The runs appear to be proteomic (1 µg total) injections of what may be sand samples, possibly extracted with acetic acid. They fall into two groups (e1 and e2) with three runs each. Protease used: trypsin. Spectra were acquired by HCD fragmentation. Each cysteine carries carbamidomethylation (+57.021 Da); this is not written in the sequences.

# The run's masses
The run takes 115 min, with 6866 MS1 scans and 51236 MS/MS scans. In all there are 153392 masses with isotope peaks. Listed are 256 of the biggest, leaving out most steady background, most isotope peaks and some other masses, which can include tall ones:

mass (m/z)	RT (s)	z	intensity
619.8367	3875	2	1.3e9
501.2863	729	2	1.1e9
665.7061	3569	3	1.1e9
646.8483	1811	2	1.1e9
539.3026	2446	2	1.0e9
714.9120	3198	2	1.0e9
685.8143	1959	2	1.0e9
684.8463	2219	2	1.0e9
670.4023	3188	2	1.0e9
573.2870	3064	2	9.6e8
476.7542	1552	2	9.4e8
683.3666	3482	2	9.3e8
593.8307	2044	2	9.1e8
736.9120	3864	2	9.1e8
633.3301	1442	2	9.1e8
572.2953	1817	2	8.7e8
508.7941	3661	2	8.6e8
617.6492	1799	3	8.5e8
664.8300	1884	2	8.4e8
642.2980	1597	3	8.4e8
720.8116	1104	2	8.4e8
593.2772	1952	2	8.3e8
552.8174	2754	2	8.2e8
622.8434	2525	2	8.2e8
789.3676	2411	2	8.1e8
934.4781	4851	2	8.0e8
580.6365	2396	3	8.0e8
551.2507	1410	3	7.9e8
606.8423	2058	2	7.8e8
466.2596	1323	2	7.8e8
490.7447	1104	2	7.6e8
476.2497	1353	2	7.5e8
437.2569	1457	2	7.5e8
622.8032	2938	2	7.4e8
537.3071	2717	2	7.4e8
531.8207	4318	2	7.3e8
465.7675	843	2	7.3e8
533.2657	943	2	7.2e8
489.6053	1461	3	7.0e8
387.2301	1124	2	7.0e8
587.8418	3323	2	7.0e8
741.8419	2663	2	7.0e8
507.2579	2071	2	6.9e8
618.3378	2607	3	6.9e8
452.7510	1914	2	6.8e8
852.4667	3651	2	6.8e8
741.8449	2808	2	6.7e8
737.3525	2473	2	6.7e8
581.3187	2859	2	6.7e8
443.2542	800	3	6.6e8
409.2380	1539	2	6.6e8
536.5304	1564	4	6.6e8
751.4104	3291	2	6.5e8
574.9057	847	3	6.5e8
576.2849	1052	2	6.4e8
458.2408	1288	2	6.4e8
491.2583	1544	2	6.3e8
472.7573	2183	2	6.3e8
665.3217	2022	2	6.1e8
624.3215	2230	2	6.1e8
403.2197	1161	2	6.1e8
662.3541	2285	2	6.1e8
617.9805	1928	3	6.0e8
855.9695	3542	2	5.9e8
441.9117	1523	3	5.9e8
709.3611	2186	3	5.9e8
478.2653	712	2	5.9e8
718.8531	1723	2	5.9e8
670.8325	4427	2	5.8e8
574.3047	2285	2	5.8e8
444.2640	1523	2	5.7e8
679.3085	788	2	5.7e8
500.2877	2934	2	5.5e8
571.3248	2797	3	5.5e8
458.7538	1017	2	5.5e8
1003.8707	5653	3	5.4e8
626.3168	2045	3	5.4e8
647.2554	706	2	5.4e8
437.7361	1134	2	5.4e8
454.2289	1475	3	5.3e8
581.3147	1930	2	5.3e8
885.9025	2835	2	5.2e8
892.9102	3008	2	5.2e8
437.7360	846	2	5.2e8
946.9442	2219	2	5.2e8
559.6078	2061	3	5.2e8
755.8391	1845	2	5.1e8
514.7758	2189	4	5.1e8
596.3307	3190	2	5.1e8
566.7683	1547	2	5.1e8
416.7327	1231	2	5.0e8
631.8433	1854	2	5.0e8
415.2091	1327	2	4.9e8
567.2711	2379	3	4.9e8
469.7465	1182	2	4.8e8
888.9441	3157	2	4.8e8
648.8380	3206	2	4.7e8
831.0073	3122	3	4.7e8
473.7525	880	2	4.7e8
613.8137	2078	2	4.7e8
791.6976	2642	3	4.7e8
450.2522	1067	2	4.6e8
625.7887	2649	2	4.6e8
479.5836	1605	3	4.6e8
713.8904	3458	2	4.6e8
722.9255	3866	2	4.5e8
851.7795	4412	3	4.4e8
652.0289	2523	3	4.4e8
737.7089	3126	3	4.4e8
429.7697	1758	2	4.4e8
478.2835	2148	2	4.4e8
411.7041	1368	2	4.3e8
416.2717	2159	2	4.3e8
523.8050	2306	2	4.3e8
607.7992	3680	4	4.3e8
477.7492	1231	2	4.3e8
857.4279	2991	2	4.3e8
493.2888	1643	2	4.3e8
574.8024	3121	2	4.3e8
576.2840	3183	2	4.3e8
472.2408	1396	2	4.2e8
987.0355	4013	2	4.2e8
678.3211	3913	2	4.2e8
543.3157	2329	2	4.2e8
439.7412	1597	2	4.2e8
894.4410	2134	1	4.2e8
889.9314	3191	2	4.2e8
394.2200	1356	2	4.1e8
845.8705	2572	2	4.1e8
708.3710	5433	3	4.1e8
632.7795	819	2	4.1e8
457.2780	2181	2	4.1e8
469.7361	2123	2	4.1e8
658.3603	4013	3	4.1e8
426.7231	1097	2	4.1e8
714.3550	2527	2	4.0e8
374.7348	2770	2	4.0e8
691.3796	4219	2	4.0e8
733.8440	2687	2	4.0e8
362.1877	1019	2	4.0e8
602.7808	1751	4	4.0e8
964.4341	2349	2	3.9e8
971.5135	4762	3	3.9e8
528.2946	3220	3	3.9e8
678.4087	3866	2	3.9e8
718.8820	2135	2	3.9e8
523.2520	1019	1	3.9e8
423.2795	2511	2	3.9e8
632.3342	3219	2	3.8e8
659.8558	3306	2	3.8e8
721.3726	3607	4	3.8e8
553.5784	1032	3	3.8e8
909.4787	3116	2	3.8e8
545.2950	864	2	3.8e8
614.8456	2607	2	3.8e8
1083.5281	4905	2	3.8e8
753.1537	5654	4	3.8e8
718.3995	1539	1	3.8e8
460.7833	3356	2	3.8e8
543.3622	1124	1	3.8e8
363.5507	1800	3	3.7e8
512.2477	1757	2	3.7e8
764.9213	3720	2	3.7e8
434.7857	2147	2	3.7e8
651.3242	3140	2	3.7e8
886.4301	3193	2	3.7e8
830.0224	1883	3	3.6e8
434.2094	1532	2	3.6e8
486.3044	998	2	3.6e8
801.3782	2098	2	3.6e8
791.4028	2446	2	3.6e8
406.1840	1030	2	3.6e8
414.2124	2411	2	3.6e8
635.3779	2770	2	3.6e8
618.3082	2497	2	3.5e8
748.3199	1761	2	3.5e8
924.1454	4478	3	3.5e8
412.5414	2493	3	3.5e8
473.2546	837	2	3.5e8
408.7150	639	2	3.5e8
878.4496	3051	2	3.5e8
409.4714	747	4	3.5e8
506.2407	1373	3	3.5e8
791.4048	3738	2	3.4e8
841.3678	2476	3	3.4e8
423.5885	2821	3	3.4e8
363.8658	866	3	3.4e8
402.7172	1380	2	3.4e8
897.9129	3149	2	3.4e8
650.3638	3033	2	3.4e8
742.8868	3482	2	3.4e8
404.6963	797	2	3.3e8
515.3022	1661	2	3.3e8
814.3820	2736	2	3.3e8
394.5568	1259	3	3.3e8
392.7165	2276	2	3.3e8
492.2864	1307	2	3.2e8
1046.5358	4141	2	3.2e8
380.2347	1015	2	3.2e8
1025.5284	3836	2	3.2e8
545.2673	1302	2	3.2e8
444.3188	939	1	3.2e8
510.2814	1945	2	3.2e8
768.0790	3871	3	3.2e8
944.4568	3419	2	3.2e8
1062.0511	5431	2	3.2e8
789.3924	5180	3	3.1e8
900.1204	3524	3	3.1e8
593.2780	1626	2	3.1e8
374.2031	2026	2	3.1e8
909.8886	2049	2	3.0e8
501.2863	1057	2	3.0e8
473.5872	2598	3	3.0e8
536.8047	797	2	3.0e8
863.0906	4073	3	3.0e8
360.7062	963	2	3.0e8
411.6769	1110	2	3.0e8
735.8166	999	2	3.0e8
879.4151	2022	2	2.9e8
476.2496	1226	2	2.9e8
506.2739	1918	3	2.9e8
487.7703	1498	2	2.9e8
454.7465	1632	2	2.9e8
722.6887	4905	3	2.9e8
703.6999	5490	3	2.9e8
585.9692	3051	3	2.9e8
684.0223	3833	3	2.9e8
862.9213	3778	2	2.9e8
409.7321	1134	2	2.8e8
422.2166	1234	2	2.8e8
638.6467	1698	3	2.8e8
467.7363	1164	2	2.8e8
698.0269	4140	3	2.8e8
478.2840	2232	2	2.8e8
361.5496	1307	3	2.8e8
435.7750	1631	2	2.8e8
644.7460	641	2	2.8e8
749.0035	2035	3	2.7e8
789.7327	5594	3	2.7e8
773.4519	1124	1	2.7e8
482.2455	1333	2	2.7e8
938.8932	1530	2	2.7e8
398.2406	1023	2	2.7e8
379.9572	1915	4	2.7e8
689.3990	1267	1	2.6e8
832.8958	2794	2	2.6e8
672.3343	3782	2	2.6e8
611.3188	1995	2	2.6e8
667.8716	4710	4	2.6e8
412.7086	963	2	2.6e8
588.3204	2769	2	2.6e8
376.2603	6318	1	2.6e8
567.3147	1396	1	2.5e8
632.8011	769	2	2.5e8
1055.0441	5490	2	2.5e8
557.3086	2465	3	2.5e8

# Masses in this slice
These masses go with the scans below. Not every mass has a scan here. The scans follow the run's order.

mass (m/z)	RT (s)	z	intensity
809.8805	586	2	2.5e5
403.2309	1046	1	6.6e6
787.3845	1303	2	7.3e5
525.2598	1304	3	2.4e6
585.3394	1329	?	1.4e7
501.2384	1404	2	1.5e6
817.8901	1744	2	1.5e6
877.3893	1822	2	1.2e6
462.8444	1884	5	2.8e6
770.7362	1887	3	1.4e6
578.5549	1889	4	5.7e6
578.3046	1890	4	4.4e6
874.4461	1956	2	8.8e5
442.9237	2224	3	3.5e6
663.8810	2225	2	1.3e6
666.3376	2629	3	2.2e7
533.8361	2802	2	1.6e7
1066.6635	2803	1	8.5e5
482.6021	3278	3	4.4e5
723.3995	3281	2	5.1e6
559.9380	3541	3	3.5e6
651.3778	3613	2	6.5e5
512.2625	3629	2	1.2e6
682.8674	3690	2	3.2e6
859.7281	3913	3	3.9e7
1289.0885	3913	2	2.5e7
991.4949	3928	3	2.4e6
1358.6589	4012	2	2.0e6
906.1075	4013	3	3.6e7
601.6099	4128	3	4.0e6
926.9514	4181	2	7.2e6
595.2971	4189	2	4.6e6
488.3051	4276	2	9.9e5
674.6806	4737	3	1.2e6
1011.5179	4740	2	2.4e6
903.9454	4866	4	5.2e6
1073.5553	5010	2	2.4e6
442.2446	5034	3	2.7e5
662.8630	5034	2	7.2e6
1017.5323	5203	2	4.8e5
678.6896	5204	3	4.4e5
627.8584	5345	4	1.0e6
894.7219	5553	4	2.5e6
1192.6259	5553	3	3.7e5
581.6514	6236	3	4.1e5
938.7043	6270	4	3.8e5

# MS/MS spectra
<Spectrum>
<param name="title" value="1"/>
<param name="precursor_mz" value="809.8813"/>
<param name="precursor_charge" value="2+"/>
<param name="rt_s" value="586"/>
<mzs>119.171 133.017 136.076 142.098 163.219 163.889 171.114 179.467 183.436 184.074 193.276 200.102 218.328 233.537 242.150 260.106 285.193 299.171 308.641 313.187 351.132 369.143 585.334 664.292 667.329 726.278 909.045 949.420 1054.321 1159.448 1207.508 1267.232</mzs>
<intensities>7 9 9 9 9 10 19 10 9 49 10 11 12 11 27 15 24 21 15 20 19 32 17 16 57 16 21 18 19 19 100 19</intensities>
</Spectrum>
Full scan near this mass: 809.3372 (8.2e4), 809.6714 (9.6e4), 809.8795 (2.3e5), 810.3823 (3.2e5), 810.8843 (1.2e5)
Interpretation: IGAAVGSNNGNSSSNNR (prob. 0.90)
Peak annotations: {"664.292": "y6", "949.420": "y9", "1207.508": "y12", "171.114": "b2", "242.150": "b3", "313.187": "b4", "285.193": "a4", "200.102": "internal-GAA", "299.171": "internal-GAAV"}

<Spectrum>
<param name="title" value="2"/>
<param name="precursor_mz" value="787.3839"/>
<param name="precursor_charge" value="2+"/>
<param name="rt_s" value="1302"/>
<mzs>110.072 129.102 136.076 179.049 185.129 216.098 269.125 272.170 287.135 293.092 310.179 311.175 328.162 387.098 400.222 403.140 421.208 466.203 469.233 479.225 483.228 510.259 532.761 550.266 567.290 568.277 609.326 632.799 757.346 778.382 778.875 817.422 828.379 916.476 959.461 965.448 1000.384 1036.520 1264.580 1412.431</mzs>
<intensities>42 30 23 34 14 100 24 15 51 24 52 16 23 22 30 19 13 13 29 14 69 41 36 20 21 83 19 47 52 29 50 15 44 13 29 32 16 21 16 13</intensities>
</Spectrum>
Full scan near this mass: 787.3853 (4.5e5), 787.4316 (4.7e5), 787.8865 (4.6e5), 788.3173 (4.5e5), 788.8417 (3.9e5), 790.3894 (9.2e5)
Interpretation: QRDELDAHVAEYK (prob. 0.99)
Peak annotations: {"310.179": "y2", "510.259": "y4", "609.326": "y5", "817.422": "y7", "757.346": "b6", "828.379": "b7", "965.448": "b8", "483.228": "b8(2+)", "532.761": "b9(2+)", "568.277": "b10(2+)", "1264.580": "b11", "632.799": "b11(2+)", "129.102": "y1-H2O", "421.208": "y3-H2O", "778.382": "p-H2O(2+)", "778.875": "p-NH3(2+)", "110.072": "immonium H", "136.076": "immonium Y"}

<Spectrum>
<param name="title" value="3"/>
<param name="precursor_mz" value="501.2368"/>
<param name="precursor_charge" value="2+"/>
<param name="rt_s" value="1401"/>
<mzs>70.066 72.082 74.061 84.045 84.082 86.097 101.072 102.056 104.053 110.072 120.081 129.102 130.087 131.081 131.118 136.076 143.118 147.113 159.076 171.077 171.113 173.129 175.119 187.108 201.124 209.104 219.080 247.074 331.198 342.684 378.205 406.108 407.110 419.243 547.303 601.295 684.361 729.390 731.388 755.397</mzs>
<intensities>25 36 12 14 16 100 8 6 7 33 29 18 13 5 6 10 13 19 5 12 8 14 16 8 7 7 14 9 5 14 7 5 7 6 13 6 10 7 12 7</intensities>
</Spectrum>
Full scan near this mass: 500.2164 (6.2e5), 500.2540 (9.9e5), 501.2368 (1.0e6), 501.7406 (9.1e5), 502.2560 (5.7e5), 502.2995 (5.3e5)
Interpretation: DMAHQMLR (prob. 0.99)
Peak annotations: {"175.119": "y1", "419.243": "y3", "547.303": "y4", "684.361": "y5", "342.684": "y5(2+)", "755.397": "y6", "378.205": "y6(2+)", "247.074": "b2", "219.080": "a2", "209.104": "internal-AH", "84.045": "immonium Q-NH3", "86.097": "immonium L/I", "101.072": "immonium Q", "104.053": "immonium M", "110.072": "immonium H"}

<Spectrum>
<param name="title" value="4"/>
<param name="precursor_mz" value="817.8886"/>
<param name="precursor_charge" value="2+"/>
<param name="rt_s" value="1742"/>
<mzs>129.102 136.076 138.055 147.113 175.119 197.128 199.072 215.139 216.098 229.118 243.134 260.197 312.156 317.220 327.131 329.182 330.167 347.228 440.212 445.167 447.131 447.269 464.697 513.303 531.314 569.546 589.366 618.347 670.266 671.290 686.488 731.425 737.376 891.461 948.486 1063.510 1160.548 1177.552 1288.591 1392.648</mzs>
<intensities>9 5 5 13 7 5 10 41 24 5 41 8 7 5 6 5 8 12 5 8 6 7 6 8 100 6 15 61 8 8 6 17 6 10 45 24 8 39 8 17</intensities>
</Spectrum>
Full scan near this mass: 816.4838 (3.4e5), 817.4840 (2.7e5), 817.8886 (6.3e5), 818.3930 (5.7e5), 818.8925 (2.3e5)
Interpretation: LESQNDGCLSPSSLK (prob. 0.99)
Peak annotations: {"147.113": "y1", "260.197": "y2", "347.228": "y3", "531.314": "y5", "618.347": "y6", "731.425": "y7", "891.461": "y8", "948.486": "y9", "1063.510": "y10", "1177.552": "y11", "1392.648": "y13", "243.134": "b2", "330.167": "b3", "129.102": "y1-H2O", "513.303": "y5-H2O", "1288.591": "y12-NH3", "312.156": "b3-H2O", "440.212": "b4-H2O", "670.266": "b6-NH3", "215.139": "a2", "216.098": "internal-SQ", "445.167": "internal-SQND", "447.131": "internal-NDGC"}

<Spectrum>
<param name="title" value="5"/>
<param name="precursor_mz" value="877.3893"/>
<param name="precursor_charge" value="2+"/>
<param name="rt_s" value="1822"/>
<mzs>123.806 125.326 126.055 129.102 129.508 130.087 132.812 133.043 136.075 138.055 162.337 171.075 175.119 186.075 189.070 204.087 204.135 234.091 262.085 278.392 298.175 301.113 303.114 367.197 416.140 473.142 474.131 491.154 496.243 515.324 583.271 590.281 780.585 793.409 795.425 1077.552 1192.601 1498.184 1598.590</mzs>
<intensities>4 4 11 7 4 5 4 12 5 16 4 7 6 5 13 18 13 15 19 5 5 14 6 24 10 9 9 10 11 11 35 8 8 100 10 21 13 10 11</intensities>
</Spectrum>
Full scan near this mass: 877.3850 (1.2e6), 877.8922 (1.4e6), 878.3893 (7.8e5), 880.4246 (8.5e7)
Interpretation: CTNDADANVPISEYGK (prob. 0.99)
Peak annotations: {"204.135": "y2", "367.197": "y3", "496.243": "y4", "583.271": "y5", "793.409": "y7", "1077.552": "y10", "262.085": "b2", "491.154": "b4", "129.102": "y1-H2O", "130.087": "y1-NH3", "473.142": "b4-H2O", "474.131": "b4-NH3", "133.043": "a1", "234.091": "a2", "298.175": "internal-PIS", "301.113": "internal-NDA", "416.140": "internal-NDAD", "590.281": "internal-PISEY", "136.075": "immonium Y"}

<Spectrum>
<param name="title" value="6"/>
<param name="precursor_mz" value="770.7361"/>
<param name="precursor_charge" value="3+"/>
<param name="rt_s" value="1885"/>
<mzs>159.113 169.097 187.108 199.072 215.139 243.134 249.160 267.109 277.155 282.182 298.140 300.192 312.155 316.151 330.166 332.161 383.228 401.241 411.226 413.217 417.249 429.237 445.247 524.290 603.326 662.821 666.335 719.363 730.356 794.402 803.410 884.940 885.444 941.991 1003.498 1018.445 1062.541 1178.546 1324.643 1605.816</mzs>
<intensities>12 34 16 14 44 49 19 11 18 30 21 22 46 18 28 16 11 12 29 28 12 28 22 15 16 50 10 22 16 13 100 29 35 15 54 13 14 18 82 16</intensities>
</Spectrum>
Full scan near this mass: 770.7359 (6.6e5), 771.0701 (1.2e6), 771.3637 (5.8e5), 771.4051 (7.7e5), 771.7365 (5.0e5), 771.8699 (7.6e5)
Interpretation: IESVLYPALPSHPQHEVHEK (prob. 0.90)
Peak annotations: {"413.217": "y3", "1003.498": "y8", "1324.643": "y11", "662.821": "y11(2+)", "719.363": "y12(2+)", "1605.816": "y14", "803.410": "y14(2+)", "884.940": "y15(2+)", "243.134": "b2", "330.166": "b3", "429.237": "b4", "794.402": "y14-H2O(2+)", "312.155": "b3-H2O", "411.226": "b4-H2O", "215.139": "a2", "401.241": "a4", "159.113": "internal-SV-CO", "169.097": "internal-PA", "187.108": "internal-SV", "249.160": "internal-LY-CO", "267.109": "internal-HE", "277.155": "internal-LY", "282.182": "internal-PAL", "298.140": "internal-ESV-H2O", "300.192": "internal-SVL", "316.151": "internal-ESV", "332.161": "internal-YPA", "445.247": "internal-LYPA", "603.326": "internal-PALPSH", "885.444": "y15(2+)+i"}

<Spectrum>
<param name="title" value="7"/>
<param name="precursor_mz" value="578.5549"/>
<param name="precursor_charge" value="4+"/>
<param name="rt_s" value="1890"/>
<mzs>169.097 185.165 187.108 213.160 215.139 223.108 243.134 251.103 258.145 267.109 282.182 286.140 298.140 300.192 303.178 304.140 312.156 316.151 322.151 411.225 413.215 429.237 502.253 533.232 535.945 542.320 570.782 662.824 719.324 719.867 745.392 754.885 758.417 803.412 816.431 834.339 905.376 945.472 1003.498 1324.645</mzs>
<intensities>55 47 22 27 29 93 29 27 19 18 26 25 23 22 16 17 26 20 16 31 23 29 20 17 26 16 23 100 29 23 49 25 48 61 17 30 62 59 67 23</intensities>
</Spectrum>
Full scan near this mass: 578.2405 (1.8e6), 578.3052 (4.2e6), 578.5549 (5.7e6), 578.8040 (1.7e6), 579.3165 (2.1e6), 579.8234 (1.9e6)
Interpretation: IESVLYPALPSHPQHEVHEK as its M+1 isotope (prob. 0.90)
Peak annotations: {"413.215": "y3", "1003.498": "y8", "502.253": "y8(2+)", "570.782": "y9(2+)", "1324.645": "y11", "662.824": "y11(2+)", "754.885": "y13(2+)", "803.412": "y14(2+)", "535.945": "y14(3+)", "243.134": "b2", "429.237": "b4", "542.320": "b5", "258.145": "y2-H2O", "312.156": "b3-H2O", "411.225": "b4-H2O", "215.139": "a2", "169.097": "internal-PA", "185.165": "internal-VL-CO", "187.108": "internal-SV", "213.160": "internal-VL", "267.109": "internal-HE", "282.182": "internal-PAL", "298.140": "internal-ESV-H2O", "300.192": "internal-SVL", "304.140": "internal-PSH-H2O", "316.151": "internal-ESV", "322.151": "internal-PSH"}

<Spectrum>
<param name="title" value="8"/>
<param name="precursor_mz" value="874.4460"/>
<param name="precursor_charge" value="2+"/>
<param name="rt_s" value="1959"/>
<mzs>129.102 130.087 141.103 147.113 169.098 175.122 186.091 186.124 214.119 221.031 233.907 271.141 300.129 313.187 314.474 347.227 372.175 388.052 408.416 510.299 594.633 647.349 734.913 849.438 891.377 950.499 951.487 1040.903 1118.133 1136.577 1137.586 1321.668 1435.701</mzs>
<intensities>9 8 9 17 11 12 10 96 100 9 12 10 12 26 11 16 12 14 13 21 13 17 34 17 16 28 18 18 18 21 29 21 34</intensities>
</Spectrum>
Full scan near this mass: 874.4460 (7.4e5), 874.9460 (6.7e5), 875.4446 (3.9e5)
Interpretation: NVVNGQWTTTHYTVK (prob. 0.99)
Peak annotations: {"147.113": "y1", "347.227": "y3", "510.299": "y4", "647.349": "y5", "849.438": "y7", "950.499": "y8", "1136.577": "y9", "1321.668": "y11", "1435.701": "y12", "214.119": "b2", "313.187": "b3", "129.102": "y1-H2O", "130.087": "y1-NH3", "186.124": "a2", "271.141": "internal-VNG", "300.129": "internal-NGQ", "1137.586": "y9+i"}

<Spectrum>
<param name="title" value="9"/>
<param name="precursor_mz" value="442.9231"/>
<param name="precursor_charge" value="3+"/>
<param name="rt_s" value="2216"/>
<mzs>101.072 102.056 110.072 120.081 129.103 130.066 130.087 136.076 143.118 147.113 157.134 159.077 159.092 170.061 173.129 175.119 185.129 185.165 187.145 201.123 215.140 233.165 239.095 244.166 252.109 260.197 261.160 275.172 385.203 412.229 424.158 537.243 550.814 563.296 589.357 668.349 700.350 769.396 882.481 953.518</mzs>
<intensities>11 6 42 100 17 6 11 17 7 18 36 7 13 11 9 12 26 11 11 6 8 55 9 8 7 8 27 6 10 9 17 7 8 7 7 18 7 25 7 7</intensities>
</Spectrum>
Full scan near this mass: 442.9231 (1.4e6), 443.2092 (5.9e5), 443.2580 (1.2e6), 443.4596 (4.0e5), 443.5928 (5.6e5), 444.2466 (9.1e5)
Interpretation: LFIALTGAQHAGK (prob. 0.99)
Peak annotations: {"147.113": "y1", "275.172": "y3", "412.229": "y4", "668.349": "y7", "769.396": "y8", "385.203": "y8(2+)", "882.481": "y9", "953.518": "y10", "261.160": "b2", "129.103": "y1-H2O", "130.087": "y1-NH3", "233.165": "a2", "157.134": "internal-IA-CO", "159.077": "internal-TG", "185.129": "internal-IA", "187.145": "internal-LT-CO", "215.140": "internal-LT", "101.072": "immonium Q", "110.072": "immonium H", "120.081": "immonium F"}

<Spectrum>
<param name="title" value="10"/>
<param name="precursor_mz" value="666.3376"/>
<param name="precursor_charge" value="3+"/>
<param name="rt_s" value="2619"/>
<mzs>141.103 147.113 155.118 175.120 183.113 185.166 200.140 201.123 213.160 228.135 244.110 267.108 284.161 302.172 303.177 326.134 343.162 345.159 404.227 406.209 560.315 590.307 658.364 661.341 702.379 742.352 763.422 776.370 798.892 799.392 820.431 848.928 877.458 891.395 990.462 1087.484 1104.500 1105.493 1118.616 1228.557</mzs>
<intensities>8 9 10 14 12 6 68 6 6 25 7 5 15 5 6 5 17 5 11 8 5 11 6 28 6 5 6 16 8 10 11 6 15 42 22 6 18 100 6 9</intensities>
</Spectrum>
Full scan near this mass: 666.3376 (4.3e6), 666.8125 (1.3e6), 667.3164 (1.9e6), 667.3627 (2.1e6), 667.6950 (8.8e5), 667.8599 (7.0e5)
Interpretation: STLVLLEHPDNAADCTIK (prob. 0.90)
Peak annotations: {"147.113": "y1", "1104.500": "y10", "742.352": "y13(2+)", "798.892": "y14(2+)", "302.172": "b3", "1087.484": "y10-NH3", "284.161": "b3-H2O", "799.392": "y14(2+)+i"}

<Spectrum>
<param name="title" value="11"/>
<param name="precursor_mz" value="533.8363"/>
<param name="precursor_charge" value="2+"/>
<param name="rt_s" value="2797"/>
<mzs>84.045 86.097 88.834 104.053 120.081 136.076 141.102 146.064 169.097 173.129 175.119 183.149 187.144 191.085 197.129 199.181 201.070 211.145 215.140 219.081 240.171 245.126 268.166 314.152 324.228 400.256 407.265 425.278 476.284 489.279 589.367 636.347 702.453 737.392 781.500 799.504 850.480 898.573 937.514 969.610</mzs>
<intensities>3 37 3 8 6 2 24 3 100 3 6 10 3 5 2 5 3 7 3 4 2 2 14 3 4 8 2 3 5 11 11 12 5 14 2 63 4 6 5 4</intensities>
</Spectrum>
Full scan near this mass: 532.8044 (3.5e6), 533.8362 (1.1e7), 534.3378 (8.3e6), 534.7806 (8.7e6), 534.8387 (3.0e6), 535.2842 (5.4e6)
Interpretation: PAVPILTISR (prob. 0.99)
Peak annotations: {"175.119": "y1", "476.284": "y4", "589.367": "y5", "702.453": "y6", "799.504": "y7", "400.256": "y7(2+)", "898.573": "y8", "969.610": "y9", "169.097": "b2", "268.166": "b3", "245.126": "y2-NH3", "781.500": "y7-H2O", "141.102": "a2", "240.171": "a3", "183.149": "internal-PI-CO", "187.144": "internal-LT-CO", "197.129": "internal-VP", "211.145": "internal-PI", "215.140": "internal-LT", "324.228": "internal-PIL", "425.278": "internal-PILT", "86.097": "immonium L/I"}

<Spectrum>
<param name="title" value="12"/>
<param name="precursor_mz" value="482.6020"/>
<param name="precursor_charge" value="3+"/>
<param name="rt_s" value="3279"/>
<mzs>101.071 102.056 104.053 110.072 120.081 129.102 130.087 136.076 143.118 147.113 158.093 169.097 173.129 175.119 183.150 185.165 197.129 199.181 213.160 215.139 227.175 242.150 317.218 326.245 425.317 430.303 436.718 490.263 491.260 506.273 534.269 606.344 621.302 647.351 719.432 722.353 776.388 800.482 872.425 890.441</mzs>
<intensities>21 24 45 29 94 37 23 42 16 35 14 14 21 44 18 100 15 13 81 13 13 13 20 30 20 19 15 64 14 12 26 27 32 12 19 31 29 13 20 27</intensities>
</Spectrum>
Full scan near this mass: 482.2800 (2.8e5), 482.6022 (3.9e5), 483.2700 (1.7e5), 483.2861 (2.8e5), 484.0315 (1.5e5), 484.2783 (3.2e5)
Interpretation: VILVMPATMSVER (prob. 0.99)
Peak annotations: {"175.119": "y1", "490.263": "y4", "621.302": "y5", "722.353": "y6", "890.441": "y8", "213.160": "b2", "326.245": "b3", "425.317": "b4", "158.093": "y1-NH3", "872.425": "y8-H2O", "436.718": "y8-H2O(2+)", "185.165": "a2", "169.097": "internal-PA", "199.181": "internal-IL-CO", "227.175": "internal-IL", "102.056": "immonium E", "104.053": "immonium M"}

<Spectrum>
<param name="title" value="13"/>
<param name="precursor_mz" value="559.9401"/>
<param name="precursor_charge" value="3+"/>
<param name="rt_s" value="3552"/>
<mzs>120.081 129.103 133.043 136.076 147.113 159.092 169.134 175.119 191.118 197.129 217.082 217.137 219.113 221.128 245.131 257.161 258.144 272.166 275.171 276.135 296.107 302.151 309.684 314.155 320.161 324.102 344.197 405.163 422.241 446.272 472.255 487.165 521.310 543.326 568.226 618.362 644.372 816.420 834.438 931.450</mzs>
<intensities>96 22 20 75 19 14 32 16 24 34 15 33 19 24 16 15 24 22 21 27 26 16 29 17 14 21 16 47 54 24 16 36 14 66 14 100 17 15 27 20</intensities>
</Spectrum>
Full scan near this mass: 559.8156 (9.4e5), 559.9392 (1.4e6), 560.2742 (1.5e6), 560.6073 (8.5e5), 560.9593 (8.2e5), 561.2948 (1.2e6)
Interpretation: MLCYYLSEPVFQK (prob. 0.99)
Peak annotations: {"147.113": "y1", "275.171": "y2", "422.241": "y3", "521.310": "y4", "618.362": "y5", "309.684": "y5(2+)", "834.438": "y7", "245.131": "b2", "405.163": "b3", "568.226": "b4", "129.103": "y1-H2O", "257.161": "y2-H2O", "258.144": "y2-NH3", "816.420": "y7-H2O", "217.137": "a2", "169.134": "internal-PV-CO", "197.129": "internal-PV", "217.082": "internal-SE", "276.135": "internal-FQ", "296.107": "internal-CY-CO", "324.102": "internal-CY", "344.197": "internal-PVF", "472.255": "internal-PVFQ", "487.165": "internal-CYY", "120.081": "immonium F", "133.043": "immonium C(cam)", "136.076": "immonium Y"}

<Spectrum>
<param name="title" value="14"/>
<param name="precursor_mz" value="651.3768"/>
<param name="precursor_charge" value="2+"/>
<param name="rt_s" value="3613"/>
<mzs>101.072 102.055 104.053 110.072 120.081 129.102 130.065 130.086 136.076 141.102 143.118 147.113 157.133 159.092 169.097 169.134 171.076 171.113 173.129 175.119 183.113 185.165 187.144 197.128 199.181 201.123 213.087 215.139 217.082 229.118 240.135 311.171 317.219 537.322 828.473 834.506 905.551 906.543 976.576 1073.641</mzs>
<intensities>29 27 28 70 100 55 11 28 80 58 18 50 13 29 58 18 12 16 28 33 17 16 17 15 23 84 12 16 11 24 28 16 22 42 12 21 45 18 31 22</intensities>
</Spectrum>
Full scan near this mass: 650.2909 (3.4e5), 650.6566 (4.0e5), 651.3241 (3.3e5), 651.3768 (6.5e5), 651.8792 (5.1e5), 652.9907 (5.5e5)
Interpretation: EVPAASGFLIGLK (prob. 0.99)
Peak annotations: {"147.113": "y1", "317.219": "y3", "834.506": "y8", "905.551": "y9", "976.576": "y10", "1073.641": "y11", "537.322": "y11(2+)", "229.118": "b2", "129.102": "y1-H2O", "130.086": "y1-NH3", "102.055": "a1", "201.123": "a2", "240.135": "internal-PAA", "120.081": "immonium F"}

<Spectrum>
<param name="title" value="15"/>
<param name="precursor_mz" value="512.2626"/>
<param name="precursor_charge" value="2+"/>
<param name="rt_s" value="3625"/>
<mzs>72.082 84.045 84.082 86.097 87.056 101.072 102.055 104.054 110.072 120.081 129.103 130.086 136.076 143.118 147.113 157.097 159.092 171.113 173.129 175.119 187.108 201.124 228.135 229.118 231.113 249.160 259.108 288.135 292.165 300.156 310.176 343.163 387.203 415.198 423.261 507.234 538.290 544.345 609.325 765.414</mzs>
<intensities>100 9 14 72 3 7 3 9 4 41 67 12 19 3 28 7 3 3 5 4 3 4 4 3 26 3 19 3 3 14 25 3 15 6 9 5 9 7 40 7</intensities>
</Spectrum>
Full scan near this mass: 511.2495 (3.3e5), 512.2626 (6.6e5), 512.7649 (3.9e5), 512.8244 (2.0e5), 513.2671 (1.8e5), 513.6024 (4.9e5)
Interpretation: [Gln->pyro-Glu]-QFGVADLYK (prob. 0.99)
Peak annotations: {"147.113": "y1", "310.176": "y2", "423.261": "y3", "538.290": "y4", "609.325": "y5", "765.414": "y7", "259.108": "b2", "415.198": "b4", "129.103": "y1-H2O", "130.086": "y1-NH3", "292.165": "y2-H2O", "84.045": "a1", "231.113": "a2", "288.135": "a3", "387.203": "a4", "143.118": "internal-VA-CO", "157.097": "internal-GV", "171.113": "internal-VA", "201.124": "internal-DL-CO", "228.135": "internal-GVA", "229.118": "internal-DL", "300.156": "internal-ADL", "343.163": "internal-GVAD", "72.082": "immonium V", "84.082": "immonium K-NH3", "86.097": "immonium L/I", "101.072": "immonium Q", "120.081": "immonium F", "136.076": "immonium Y"}

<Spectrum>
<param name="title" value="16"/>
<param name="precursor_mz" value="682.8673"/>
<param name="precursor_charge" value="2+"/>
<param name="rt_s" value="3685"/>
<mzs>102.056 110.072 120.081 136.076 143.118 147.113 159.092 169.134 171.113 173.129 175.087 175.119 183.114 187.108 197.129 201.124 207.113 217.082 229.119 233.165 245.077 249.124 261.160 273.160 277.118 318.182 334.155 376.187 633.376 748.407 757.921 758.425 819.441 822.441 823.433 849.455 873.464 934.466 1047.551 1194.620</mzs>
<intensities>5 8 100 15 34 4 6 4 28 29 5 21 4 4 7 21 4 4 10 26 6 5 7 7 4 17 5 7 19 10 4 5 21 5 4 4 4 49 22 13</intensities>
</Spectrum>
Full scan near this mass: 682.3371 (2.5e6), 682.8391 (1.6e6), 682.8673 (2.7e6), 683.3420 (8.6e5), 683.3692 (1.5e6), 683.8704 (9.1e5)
Interpretation: AVFLDADTMIIR (prob. 0.99)
Peak annotations: {"175.119": "y1", "633.376": "y5", "748.407": "y6", "819.441": "y7", "934.466": "y8", "1047.551": "y9", "1194.620": "y10", "171.113": "b2", "318.182": "b3", "143.118": "a2", "201.124": "internal-LD-CO", "217.082": "internal-DT", "229.119": "internal-LD", "233.165": "internal-FL-CO", "261.160": "internal-FL", "376.187": "internal-FLD", "120.081": "immonium F"}

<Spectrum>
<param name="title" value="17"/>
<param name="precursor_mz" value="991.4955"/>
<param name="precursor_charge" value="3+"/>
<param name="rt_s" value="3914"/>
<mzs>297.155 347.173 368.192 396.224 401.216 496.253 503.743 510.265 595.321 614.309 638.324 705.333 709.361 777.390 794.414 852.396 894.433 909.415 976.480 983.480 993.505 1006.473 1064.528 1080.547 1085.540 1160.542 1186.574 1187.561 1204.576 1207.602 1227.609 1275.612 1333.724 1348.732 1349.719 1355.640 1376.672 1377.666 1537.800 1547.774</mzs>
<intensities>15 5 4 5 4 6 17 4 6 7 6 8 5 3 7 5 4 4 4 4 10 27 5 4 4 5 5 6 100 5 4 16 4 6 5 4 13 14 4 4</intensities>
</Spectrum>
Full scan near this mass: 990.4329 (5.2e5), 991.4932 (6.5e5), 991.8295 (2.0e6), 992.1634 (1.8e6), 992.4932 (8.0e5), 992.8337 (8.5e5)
Interpretation: AQPAQVNQGVATNFGLTAPTPGFGAEWSR (prob. 0.99)
Peak annotations: {"705.333": "y6", "852.396": "y7", "909.415": "y8", "1006.473": "y9", "503.743": "y9(2+)", "1204.576": "y11", "1275.612": "y12", "1376.672": "y13", "297.155": "b3", "368.192": "b4", "496.253": "b5", "595.321": "b6", "709.361": "b7", "894.433": "b9", "993.505": "b10", "1064.528": "b11", "1186.574": "y11-H2O", "1187.561": "y11-NH3", "976.480": "b10-NH3", "396.224": "internal-PAQV", "510.265": "internal-PAQVN", "638.324": "internal-PAQVNQ", "1377.666": "y13+i"}

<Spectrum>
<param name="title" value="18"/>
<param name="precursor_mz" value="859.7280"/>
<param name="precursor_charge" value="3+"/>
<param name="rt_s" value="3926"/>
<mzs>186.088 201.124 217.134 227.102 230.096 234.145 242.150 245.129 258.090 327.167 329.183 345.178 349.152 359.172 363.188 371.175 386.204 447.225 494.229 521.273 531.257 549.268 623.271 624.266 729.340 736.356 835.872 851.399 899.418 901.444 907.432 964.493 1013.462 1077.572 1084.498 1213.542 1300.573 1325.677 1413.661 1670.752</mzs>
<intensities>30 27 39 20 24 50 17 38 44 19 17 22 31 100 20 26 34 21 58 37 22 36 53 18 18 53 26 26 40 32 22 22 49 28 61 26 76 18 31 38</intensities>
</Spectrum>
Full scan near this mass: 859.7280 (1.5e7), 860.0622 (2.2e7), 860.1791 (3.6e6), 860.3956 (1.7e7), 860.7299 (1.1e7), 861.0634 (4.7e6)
Interpretation: SLQGYPFNPCLSEANYLEMESK (prob. 0.99)
Peak annotations: {"234.145": "y2", "363.188": "y3", "494.229": "y4", "623.271": "y5", "736.356": "y6", "899.418": "y7", "1013.462": "y8", "1084.498": "y9", "1213.542": "y10", "1300.573": "y11", "1413.661": "y12", "1670.752": "y14", "835.872": "y14(2+)", "201.124": "b2", "329.183": "b3", "386.204": "b4", "549.268": "b5", "907.432": "b8", "345.178": "y3-H2O", "531.257": "b5-H2O", "521.273": "a5", "186.088": "internal-QG", "217.134": "internal-PF-CO", "230.096": "internal-PC-CO", "242.150": "internal-LQ", "245.129": "internal-PF", "258.090": "internal-PC", "349.152": "internal-QGY", "359.172": "internal-PFN", "371.175": "internal-PCL", "729.340": "internal-PFNPCL"}

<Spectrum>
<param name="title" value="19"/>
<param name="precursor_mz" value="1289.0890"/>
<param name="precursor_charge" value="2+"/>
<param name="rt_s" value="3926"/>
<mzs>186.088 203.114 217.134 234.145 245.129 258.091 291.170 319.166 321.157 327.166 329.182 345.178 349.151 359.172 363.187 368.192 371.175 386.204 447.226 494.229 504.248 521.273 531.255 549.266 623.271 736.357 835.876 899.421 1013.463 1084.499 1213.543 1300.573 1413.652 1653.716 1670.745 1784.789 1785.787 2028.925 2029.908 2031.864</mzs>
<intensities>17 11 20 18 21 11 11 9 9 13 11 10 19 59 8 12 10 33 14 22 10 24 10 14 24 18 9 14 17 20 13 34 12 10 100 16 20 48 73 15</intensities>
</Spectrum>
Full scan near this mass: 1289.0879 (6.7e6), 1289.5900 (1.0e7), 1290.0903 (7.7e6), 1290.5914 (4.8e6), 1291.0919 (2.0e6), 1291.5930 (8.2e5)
The same neutral mass as scan 18, at another charge and at about the same time. Recurring here: scan 18's y7, y8, y9, y10, y11, y12, y14 and y14(2+).
Interpretation: SLQGYPFNPCLSEANYLEMESK (prob. 0.99)
Peak annotations: {"234.145": "y2", "363.187": "y3", "494.229": "y4", "623.271": "y5", "736.357": "y6", "899.421": "y7", "1013.463": "y8", "1084.499": "y9", "1213.543": "y10", "1300.573": "y11", "1413.652": "y12", "1670.745": "y14", "835.876": "y14(2+)", "1784.789": "y15", "2028.925": "y17", "329.182": "b3", "386.204": "b4", "549.266": "b5", "345.178": "y3-H2O", "1653.716": "y14-NH3", "368.192": "b4-H2O", "531.255": "b5-H2O", "521.273": "a5", "186.088": "internal-QG", "217.134": "internal-PF-CO", "245.129": "internal-PF", "258.091": "internal-PC", "349.151": "internal-QGY", "359.172": "internal-PFN", "371.175": "internal-PCL", "1785.787": "y15+i"}

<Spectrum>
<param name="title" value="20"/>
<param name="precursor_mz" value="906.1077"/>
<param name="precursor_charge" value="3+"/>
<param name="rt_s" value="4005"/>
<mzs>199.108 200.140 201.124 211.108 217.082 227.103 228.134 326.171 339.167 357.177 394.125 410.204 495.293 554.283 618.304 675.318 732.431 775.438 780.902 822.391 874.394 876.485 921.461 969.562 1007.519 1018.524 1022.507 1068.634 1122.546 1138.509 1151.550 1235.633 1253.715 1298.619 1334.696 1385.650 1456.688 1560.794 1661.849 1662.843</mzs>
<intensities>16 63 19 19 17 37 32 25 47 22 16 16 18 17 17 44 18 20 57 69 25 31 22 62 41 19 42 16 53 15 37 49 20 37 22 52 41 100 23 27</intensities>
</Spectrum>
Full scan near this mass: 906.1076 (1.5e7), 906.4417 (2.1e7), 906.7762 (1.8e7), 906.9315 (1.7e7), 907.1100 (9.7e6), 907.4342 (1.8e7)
Interpretation: QVYDDGTLYTPEVLDMTTEELRK (prob. 0.90)
Peak annotations: {"775.438": "y6", "876.485": "y7", "1007.519": "y8", "1122.546": "y9", "1235.633": "y10", "1334.696": "y11", "1560.794": "y13", "780.902": "y13(2+)", "1661.849": "y14", "228.134": "b2", "211.108": "b2-NH3", "874.394": "b8-H2O", "1138.509": "b10-H2O", "200.140": "a2", "199.108": "internal-TP", "227.103": "internal-PE", "326.171": "internal-PEV", "394.125": "internal-YDD", "554.283": "internal-PEVLD", "1662.843": "y14+i"}
Looks chimeric with: EVQASFETVFGGNWNK [z=2] - b3 357.177, y5 618.304, y6 675.318, y7 822.391, y8 921.461, y9 1022.507, y10 1151.550, y11 1298.619, y12 1385.650, y13 1456.688

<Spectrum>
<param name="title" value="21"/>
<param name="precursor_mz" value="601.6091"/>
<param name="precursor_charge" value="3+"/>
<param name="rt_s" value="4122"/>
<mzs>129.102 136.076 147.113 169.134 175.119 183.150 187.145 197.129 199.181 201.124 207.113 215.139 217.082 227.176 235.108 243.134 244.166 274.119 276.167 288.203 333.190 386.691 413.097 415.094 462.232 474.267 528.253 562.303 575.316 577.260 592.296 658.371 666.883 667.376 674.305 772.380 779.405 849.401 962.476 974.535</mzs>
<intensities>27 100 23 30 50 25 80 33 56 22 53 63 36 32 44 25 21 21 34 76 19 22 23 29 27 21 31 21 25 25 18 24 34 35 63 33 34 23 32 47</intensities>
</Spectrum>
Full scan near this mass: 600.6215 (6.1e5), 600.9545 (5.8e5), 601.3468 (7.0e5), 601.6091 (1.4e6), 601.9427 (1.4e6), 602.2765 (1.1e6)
Interpretation: unidentified

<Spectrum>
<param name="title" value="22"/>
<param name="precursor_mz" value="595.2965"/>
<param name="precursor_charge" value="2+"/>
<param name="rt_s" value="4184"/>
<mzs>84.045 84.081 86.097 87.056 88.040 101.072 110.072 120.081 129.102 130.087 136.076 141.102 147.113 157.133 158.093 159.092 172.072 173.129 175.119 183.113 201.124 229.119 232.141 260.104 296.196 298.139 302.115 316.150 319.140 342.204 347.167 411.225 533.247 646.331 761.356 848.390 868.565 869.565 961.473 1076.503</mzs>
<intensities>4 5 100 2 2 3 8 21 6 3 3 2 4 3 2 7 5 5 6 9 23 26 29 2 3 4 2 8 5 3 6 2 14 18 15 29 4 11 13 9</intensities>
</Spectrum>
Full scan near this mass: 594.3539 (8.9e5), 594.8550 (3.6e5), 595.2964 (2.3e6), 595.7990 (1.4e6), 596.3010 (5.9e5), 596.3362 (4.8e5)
Interpretation: LDLSDLWDGR (prob. 0.99)
Peak annotations: {"175.119": "y1", "232.141": "y2", "347.167": "y3", "533.247": "y4", "646.331": "y5", "761.356": "y6", "848.390": "y7", "961.473": "y8", "1076.503": "y9", "229.119": "b2", "342.204": "b3", "158.093": "y1-NH3", "411.225": "b4-H2O", "201.124": "a2", "298.139": "internal-DLS-H2O", "302.115": "internal-WD", "316.150": "internal-DLS", "86.097": "immonium L/I", "88.040": "immonium D", "159.092": "immonium W"}

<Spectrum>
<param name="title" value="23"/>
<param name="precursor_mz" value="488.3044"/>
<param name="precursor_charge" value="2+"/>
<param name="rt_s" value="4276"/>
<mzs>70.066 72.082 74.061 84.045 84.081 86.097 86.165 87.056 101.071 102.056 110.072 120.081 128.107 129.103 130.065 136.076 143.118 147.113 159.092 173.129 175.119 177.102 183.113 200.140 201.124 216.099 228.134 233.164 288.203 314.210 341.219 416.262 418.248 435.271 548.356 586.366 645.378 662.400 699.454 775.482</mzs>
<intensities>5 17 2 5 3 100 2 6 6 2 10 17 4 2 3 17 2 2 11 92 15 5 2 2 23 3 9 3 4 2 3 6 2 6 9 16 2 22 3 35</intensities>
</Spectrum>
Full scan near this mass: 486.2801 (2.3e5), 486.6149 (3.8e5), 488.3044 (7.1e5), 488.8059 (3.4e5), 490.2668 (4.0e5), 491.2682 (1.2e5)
Interpretation: LSLVFQLR (prob. 0.98)
Peak annotations: {"175.119": "y1", "288.203": "y2", "416.262": "y3", "662.400": "y5", "775.482": "y6", "201.124": "b2", "314.210": "b3", "645.378": "y5-NH3", "183.113": "b2-H2O", "173.129": "a2", "72.082": "immonium V", "84.045": "immonium Q-NH3", "86.097": "immonium L/I", "101.071": "immonium Q", "120.081": "immonium F"}

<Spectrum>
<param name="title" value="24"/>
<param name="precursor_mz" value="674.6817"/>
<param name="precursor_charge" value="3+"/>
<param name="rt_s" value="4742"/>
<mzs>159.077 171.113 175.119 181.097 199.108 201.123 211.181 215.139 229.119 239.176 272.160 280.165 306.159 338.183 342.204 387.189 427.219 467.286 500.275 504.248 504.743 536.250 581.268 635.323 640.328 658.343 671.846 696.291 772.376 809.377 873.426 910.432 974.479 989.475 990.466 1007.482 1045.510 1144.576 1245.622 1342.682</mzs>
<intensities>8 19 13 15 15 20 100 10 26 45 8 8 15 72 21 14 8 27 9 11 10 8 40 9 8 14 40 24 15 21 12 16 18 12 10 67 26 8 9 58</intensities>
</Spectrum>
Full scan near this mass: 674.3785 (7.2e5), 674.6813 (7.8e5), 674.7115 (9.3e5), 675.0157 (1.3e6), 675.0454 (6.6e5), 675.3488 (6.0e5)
Interpretation: SALTGLDIMIPTLDGADYR (prob. 0.99)
Peak annotations: {"175.119": "y1", "338.183": "y2", "581.268": "y5", "696.291": "y6", "809.377": "y7", "910.432": "y8", "1007.482": "y9", "504.248": "y9(2+)", "159.077": "b2", "272.160": "b3", "658.343": "b7", "989.475": "y9-H2O", "990.466": "y9-NH3", "640.328": "b7-H2O", "342.204": "internal-LDI", "387.189": "internal-TGLD", "427.219": "internal-PTLD"}

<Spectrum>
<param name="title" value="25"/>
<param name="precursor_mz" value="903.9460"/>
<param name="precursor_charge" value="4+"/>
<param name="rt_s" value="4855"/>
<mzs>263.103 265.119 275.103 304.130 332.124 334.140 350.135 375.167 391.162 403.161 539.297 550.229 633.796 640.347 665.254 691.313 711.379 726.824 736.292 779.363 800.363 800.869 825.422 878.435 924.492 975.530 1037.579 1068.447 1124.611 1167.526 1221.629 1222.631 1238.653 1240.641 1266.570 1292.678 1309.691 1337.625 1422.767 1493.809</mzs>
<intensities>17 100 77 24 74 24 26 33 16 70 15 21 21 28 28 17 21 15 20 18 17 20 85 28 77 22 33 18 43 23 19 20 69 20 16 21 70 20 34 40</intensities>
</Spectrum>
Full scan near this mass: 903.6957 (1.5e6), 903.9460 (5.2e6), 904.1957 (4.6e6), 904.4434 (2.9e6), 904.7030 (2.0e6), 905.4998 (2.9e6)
Interpretation: EYGAFDAVVSEHWSQGGAGAVALANSLVNATTGHPK as its M+1 isotope (prob. 0.90)
Peak annotations: {"539.297": "y5", "640.347": "y6", "711.379": "y7", "825.422": "y8", "924.492": "y9", "1037.579": "y10", "1124.611": "y11", "1238.653": "y12", "1309.691": "y13", "1422.767": "y14", "1493.809": "y15", "1222.631": "y25(2+)", "350.135": "b3", "1221.629": "y12-NH3", "1292.678": "y13-NH3", "275.103": "b2-H2O", "332.124": "b3-H2O", "403.161": "b4-H2O", "550.229": "b5-H2O", "665.254": "b6-H2O", "736.292": "b7-H2O", "265.119": "a2", "263.103": "internal-FD", "334.140": "internal-AFD", "391.162": "internal-GAFD"}

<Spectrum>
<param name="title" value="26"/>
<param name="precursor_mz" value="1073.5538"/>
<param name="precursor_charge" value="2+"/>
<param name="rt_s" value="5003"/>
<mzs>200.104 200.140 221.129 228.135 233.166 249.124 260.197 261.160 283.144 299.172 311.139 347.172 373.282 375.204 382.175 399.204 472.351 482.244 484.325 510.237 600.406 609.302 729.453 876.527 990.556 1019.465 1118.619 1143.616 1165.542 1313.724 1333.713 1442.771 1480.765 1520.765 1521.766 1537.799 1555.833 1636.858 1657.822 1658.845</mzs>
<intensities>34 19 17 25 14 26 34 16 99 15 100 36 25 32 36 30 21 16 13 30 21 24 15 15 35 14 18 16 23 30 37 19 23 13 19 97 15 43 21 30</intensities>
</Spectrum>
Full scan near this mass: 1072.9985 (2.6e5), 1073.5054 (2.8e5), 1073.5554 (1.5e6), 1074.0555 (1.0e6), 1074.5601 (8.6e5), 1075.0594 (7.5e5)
Interpretation: YFAQVGFSQQNFEQVILK (prob. 0.99)
Peak annotations: {"260.197": "y2", "373.282": "y3", "472.351": "y4", "600.406": "y5", "729.453": "y6", "876.527": "y7", "990.556": "y8", "1118.619": "y9", "1333.713": "y11", "1480.765": "y12", "1537.799": "y13", "1636.858": "y14", "311.139": "b2", "382.175": "b3", "510.237": "b4", "609.302": "b5", "1520.765": "y13-NH3", "283.144": "a2", "200.104": "internal-AQ", "200.140": "internal-QV-CO", "228.135": "internal-QV", "299.172": "internal-AQV", "347.172": "internal-FAQ", "1521.766": "y13-NH3+i"}

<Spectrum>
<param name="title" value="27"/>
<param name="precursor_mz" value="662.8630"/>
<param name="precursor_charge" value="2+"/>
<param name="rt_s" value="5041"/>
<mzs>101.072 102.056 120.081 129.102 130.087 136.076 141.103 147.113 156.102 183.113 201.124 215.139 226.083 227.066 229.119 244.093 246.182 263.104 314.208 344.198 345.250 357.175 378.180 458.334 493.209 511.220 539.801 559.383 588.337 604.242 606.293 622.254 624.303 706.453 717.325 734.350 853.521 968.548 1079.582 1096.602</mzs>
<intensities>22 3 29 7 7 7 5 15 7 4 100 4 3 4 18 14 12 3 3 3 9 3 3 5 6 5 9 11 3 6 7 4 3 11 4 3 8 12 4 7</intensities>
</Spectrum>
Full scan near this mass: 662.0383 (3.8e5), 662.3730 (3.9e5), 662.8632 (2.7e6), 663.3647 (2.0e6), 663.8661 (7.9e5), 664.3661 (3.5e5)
Interpretation: DIQDFFTLVVK (prob. 0.99)
Peak annotations: {"147.113": "y1", "246.182": "y2", "345.250": "y3", "458.334": "y4", "559.383": "y5", "706.453": "y6", "853.521": "y7", "968.548": "y8", "1096.602": "y9", "229.119": "b2", "357.175": "b3", "129.102": "y1-H2O", "130.087": "y1-NH3", "1079.582": "y9-NH3", "539.801": "y9-H2O(2+)", "201.124": "a2", "215.139": "internal-TL", "244.093": "internal-QD", "263.104": "internal-DF", "314.208": "internal-TLV", "511.220": "internal-DFFT", "101.072": "immonium Q", "120.081": "immonium F"}

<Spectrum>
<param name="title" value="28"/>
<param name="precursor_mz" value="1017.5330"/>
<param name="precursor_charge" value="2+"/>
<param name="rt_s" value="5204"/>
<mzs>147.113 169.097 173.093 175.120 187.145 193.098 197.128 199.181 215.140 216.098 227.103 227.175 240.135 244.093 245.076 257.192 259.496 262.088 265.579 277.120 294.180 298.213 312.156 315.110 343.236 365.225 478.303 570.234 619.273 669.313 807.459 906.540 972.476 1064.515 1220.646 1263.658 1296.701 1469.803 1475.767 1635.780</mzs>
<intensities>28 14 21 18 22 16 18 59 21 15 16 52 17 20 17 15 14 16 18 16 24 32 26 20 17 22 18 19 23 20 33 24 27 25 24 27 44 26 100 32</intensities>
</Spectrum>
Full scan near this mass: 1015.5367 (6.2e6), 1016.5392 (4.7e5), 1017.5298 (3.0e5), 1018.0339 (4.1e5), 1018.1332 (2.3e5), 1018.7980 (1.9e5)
Interpretation: LIATCPDEDLVSELLAFK (prob. 0.99)
Peak annotations: {"147.113": "y1", "294.180": "y2", "365.225": "y3", "478.303": "y4", "807.459": "y7", "906.540": "y8", "1475.767": "y13", "1635.780": "y14", "227.175": "b2", "298.213": "b3", "199.181": "a2", "173.093": "internal-AT", "245.076": "internal-DE", "262.088": "internal-TC", "669.313": "internal-PDEDLV"}

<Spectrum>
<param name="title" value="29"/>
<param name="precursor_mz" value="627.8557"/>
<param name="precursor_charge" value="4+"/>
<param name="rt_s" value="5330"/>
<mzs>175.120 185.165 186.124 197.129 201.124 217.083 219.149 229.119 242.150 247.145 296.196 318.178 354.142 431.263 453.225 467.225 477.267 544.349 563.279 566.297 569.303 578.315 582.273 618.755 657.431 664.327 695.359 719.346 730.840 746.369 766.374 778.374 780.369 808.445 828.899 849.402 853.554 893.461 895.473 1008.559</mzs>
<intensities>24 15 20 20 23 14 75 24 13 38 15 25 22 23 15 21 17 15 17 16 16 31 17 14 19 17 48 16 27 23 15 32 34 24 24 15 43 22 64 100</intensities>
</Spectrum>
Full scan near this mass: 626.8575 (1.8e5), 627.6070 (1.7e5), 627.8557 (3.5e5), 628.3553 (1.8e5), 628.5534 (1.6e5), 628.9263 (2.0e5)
Interpretation: VELESLLQDEQIASVPVLILGNK as its M+1 isotope (prob. 0.85)
Peak annotations: {"318.178": "y3", "431.263": "y4", "544.349": "y5", "657.431": "y6", "853.554": "y8", "229.119": "b2", "895.473": "b8-NH3", "201.124": "a2", "296.196": "internal-VPV"}

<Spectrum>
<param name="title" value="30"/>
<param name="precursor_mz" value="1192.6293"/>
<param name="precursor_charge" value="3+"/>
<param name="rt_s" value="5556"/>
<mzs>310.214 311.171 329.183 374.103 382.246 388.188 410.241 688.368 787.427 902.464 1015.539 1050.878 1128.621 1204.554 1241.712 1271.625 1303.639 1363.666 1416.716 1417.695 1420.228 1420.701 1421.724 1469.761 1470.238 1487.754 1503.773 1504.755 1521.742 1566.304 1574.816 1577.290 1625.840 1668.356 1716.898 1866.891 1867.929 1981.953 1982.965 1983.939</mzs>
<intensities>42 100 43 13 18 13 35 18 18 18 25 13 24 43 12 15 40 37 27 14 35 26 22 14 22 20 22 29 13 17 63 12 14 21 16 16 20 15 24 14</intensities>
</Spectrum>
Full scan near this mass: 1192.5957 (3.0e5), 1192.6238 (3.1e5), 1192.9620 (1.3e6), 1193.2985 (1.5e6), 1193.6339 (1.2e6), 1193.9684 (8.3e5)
Interpretation: IQSVPLVIGQFLEAVDQNHAIVGSTTGSNYYVR (prob. 0.90)
Peak annotations: {"1204.554": "y11", "1303.639": "y12", "1416.716": "y13", "1487.754": "y14", "1866.891": "y17", "1981.953": "y18", "1363.666": "y25(2+)", "1420.228": "y26(2+)", "1469.761": "y27(2+)", "1574.816": "y29(2+)", "329.183": "b3", "1566.304": "y29-NH3(2+)", "311.171": "b3-H2O", "410.241": "b4-H2O", "1128.621": "b21-NH3(2+)", "310.214": "internal-VPL", "1982.965": "y18+i"}

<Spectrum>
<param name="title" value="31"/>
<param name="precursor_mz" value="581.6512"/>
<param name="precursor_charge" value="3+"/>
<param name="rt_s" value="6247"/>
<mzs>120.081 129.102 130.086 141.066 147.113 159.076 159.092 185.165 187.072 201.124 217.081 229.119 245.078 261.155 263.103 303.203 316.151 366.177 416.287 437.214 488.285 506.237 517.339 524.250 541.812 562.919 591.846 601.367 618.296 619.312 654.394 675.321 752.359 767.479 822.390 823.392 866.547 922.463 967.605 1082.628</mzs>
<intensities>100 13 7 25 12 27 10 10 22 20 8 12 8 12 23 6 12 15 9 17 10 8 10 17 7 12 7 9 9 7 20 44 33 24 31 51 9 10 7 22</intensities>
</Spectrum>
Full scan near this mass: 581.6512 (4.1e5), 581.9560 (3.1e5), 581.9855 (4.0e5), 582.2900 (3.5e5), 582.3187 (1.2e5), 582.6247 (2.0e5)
Interpretation: GEFDLVDTVLHTLGVK (prob. 0.99)
Peak annotations: {"147.113": "y1", "303.203": "y3", "416.287": "y4", "517.339": "y5", "654.394": "y6", "767.479": "y7", "866.547": "y8", "1082.628": "y10", "541.812": "y10(2+)", "187.072": "b2", "129.102": "y1-H2O", "130.086": "y1-NH3", "159.076": "a2", "316.151": "internal-VDT", "120.081": "immonium F"}
Looks chimeric with: DLHASLDAVFGGNWNK [z=3] - b2 229.119, y2 261.155, b3 366.177, b4 437.214, b5 524.250, y5 618.296, y6 675.321, b7 752.359, y7 822.390, b8 823.392, b9 922.463

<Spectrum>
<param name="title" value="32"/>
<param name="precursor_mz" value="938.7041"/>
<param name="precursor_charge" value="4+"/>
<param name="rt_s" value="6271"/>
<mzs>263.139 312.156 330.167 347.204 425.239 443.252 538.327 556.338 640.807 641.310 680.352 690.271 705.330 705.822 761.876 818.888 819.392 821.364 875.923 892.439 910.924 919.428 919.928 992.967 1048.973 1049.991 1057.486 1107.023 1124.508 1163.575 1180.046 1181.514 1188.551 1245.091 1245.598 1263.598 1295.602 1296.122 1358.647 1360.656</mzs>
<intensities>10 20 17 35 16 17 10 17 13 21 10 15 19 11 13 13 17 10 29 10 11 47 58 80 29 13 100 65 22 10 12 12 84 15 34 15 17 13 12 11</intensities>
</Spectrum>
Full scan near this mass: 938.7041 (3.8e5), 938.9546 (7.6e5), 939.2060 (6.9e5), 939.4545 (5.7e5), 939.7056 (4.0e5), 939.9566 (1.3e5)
Interpretation: LDTLLSQDFETIYVEFSNNIERPLCEYDTAR (prob. 0.99)
Peak annotations: {"347.204": "y3", "1124.508": "y9", "640.807": "y10(2+)", "705.330": "y11(2+)", "761.876": "y12(2+)", "818.888": "y13(2+)", "875.923": "y14(2+)", "919.428": "y15(2+)", "992.967": "y16(2+)", "1057.486": "y17(2+)", "1107.023": "y18(2+)", "1188.551": "y19(2+)", "1245.091": "y20(2+)", "1295.602": "y21(2+)", "330.167": "b3", "443.252": "b4", "556.338": "b5", "1263.598": "b11", "910.924": "y15-NH3(2+)", "1048.973": "y17-NH3(2+)", "1180.046": "y19-NH3(2+)", "312.156": "b3-H2O", "425.239": "b4-H2O", "538.327": "b5-H2O", "1245.598": "b11-H2O", "263.139": "internal-YV", "641.310": "y10(2+)+i", "819.392": "y13(2+)+i", "919.928": "y15(2+)+i"}

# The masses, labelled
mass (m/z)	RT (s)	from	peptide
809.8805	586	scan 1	IGAAVGSNNGNSSSNNR
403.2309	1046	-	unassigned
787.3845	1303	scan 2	QRDELDAHVAEYK
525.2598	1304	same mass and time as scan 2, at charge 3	QRDELDAHVAEYK
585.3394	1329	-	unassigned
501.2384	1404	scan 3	DMAHQMLR
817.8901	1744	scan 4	LESQNDGCLSPSSLK
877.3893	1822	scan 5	CTNDADANVPISEYGK
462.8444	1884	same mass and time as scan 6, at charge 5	IESVLYPALPSHPQHEVHEK
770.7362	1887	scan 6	IESVLYPALPSHPQHEVHEK
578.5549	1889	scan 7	IESVLYPALPSHPQHEVHEK as its M+1 isotope
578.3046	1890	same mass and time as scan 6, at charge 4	IESVLYPALPSHPQHEVHEK
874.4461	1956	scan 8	NVVNGQWTTTHYTVK
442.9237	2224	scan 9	LFIALTGAQHAGK
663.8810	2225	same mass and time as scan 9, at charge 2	LFIALTGAQHAGK
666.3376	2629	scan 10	STLVLLEHPDNAADCTIK
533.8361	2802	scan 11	PAVPILTISR
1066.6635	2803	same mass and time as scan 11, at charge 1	PAVPILTISR
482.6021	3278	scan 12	VILVMPATMSVER
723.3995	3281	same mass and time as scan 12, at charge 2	VILVMPATMSVER
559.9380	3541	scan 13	MLCYYLSEPVFQK
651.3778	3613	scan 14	EVPAASGFLIGLK
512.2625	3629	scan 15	[Gln->pyro-Glu]-QFGVADLYK
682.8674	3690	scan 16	AVFLDADTMIIR
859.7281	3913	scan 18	SLQGYPFNPCLSEANYLEMESK
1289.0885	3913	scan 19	SLQGYPFNPCLSEANYLEMESK
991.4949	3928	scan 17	AQPAQVNQGVATNFGLTAPTPGFGAEWSR
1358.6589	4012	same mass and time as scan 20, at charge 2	QVYDDGTLYTPEVLDMTTEELRK
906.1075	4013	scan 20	QVYDDGTLYTPEVLDMTTEELRK
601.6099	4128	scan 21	unassigned
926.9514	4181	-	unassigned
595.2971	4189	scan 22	LDLSDLWDGR
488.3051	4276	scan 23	LSLVFQLR
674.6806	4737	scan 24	SALTGLDIMIPTLDGADYR
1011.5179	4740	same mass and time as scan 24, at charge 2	SALTGLDIMIPTLDGADYR
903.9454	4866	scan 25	EYGAFDAVVSEHWSQGGAGAVALANSLVNATTGHPK as its M+1 isotope
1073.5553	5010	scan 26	YFAQVGFSQQNFEQVILK
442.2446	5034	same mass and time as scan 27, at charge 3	DIQDFFTLVVK
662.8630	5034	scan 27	DIQDFFTLVVK
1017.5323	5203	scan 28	LIATCPDEDLVSELLAFK
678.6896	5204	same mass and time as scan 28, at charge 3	LIATCPDEDLVSELLAFK
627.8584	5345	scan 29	VELESLLQDEQIASVPVLILGNK as its M+1 isotope
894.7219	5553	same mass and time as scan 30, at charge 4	IQSVPLVIGQFLEAVDQNHAIVGSTTGSNYYVR
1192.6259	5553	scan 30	IQSVPLVIGQFLEAVDQNHAIVGSTTGSNYYVR
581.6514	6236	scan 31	GEFDLVDTVLHTLGVK
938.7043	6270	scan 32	LDTLLSQDFETIYVEFSNNIERPLCEYDTAR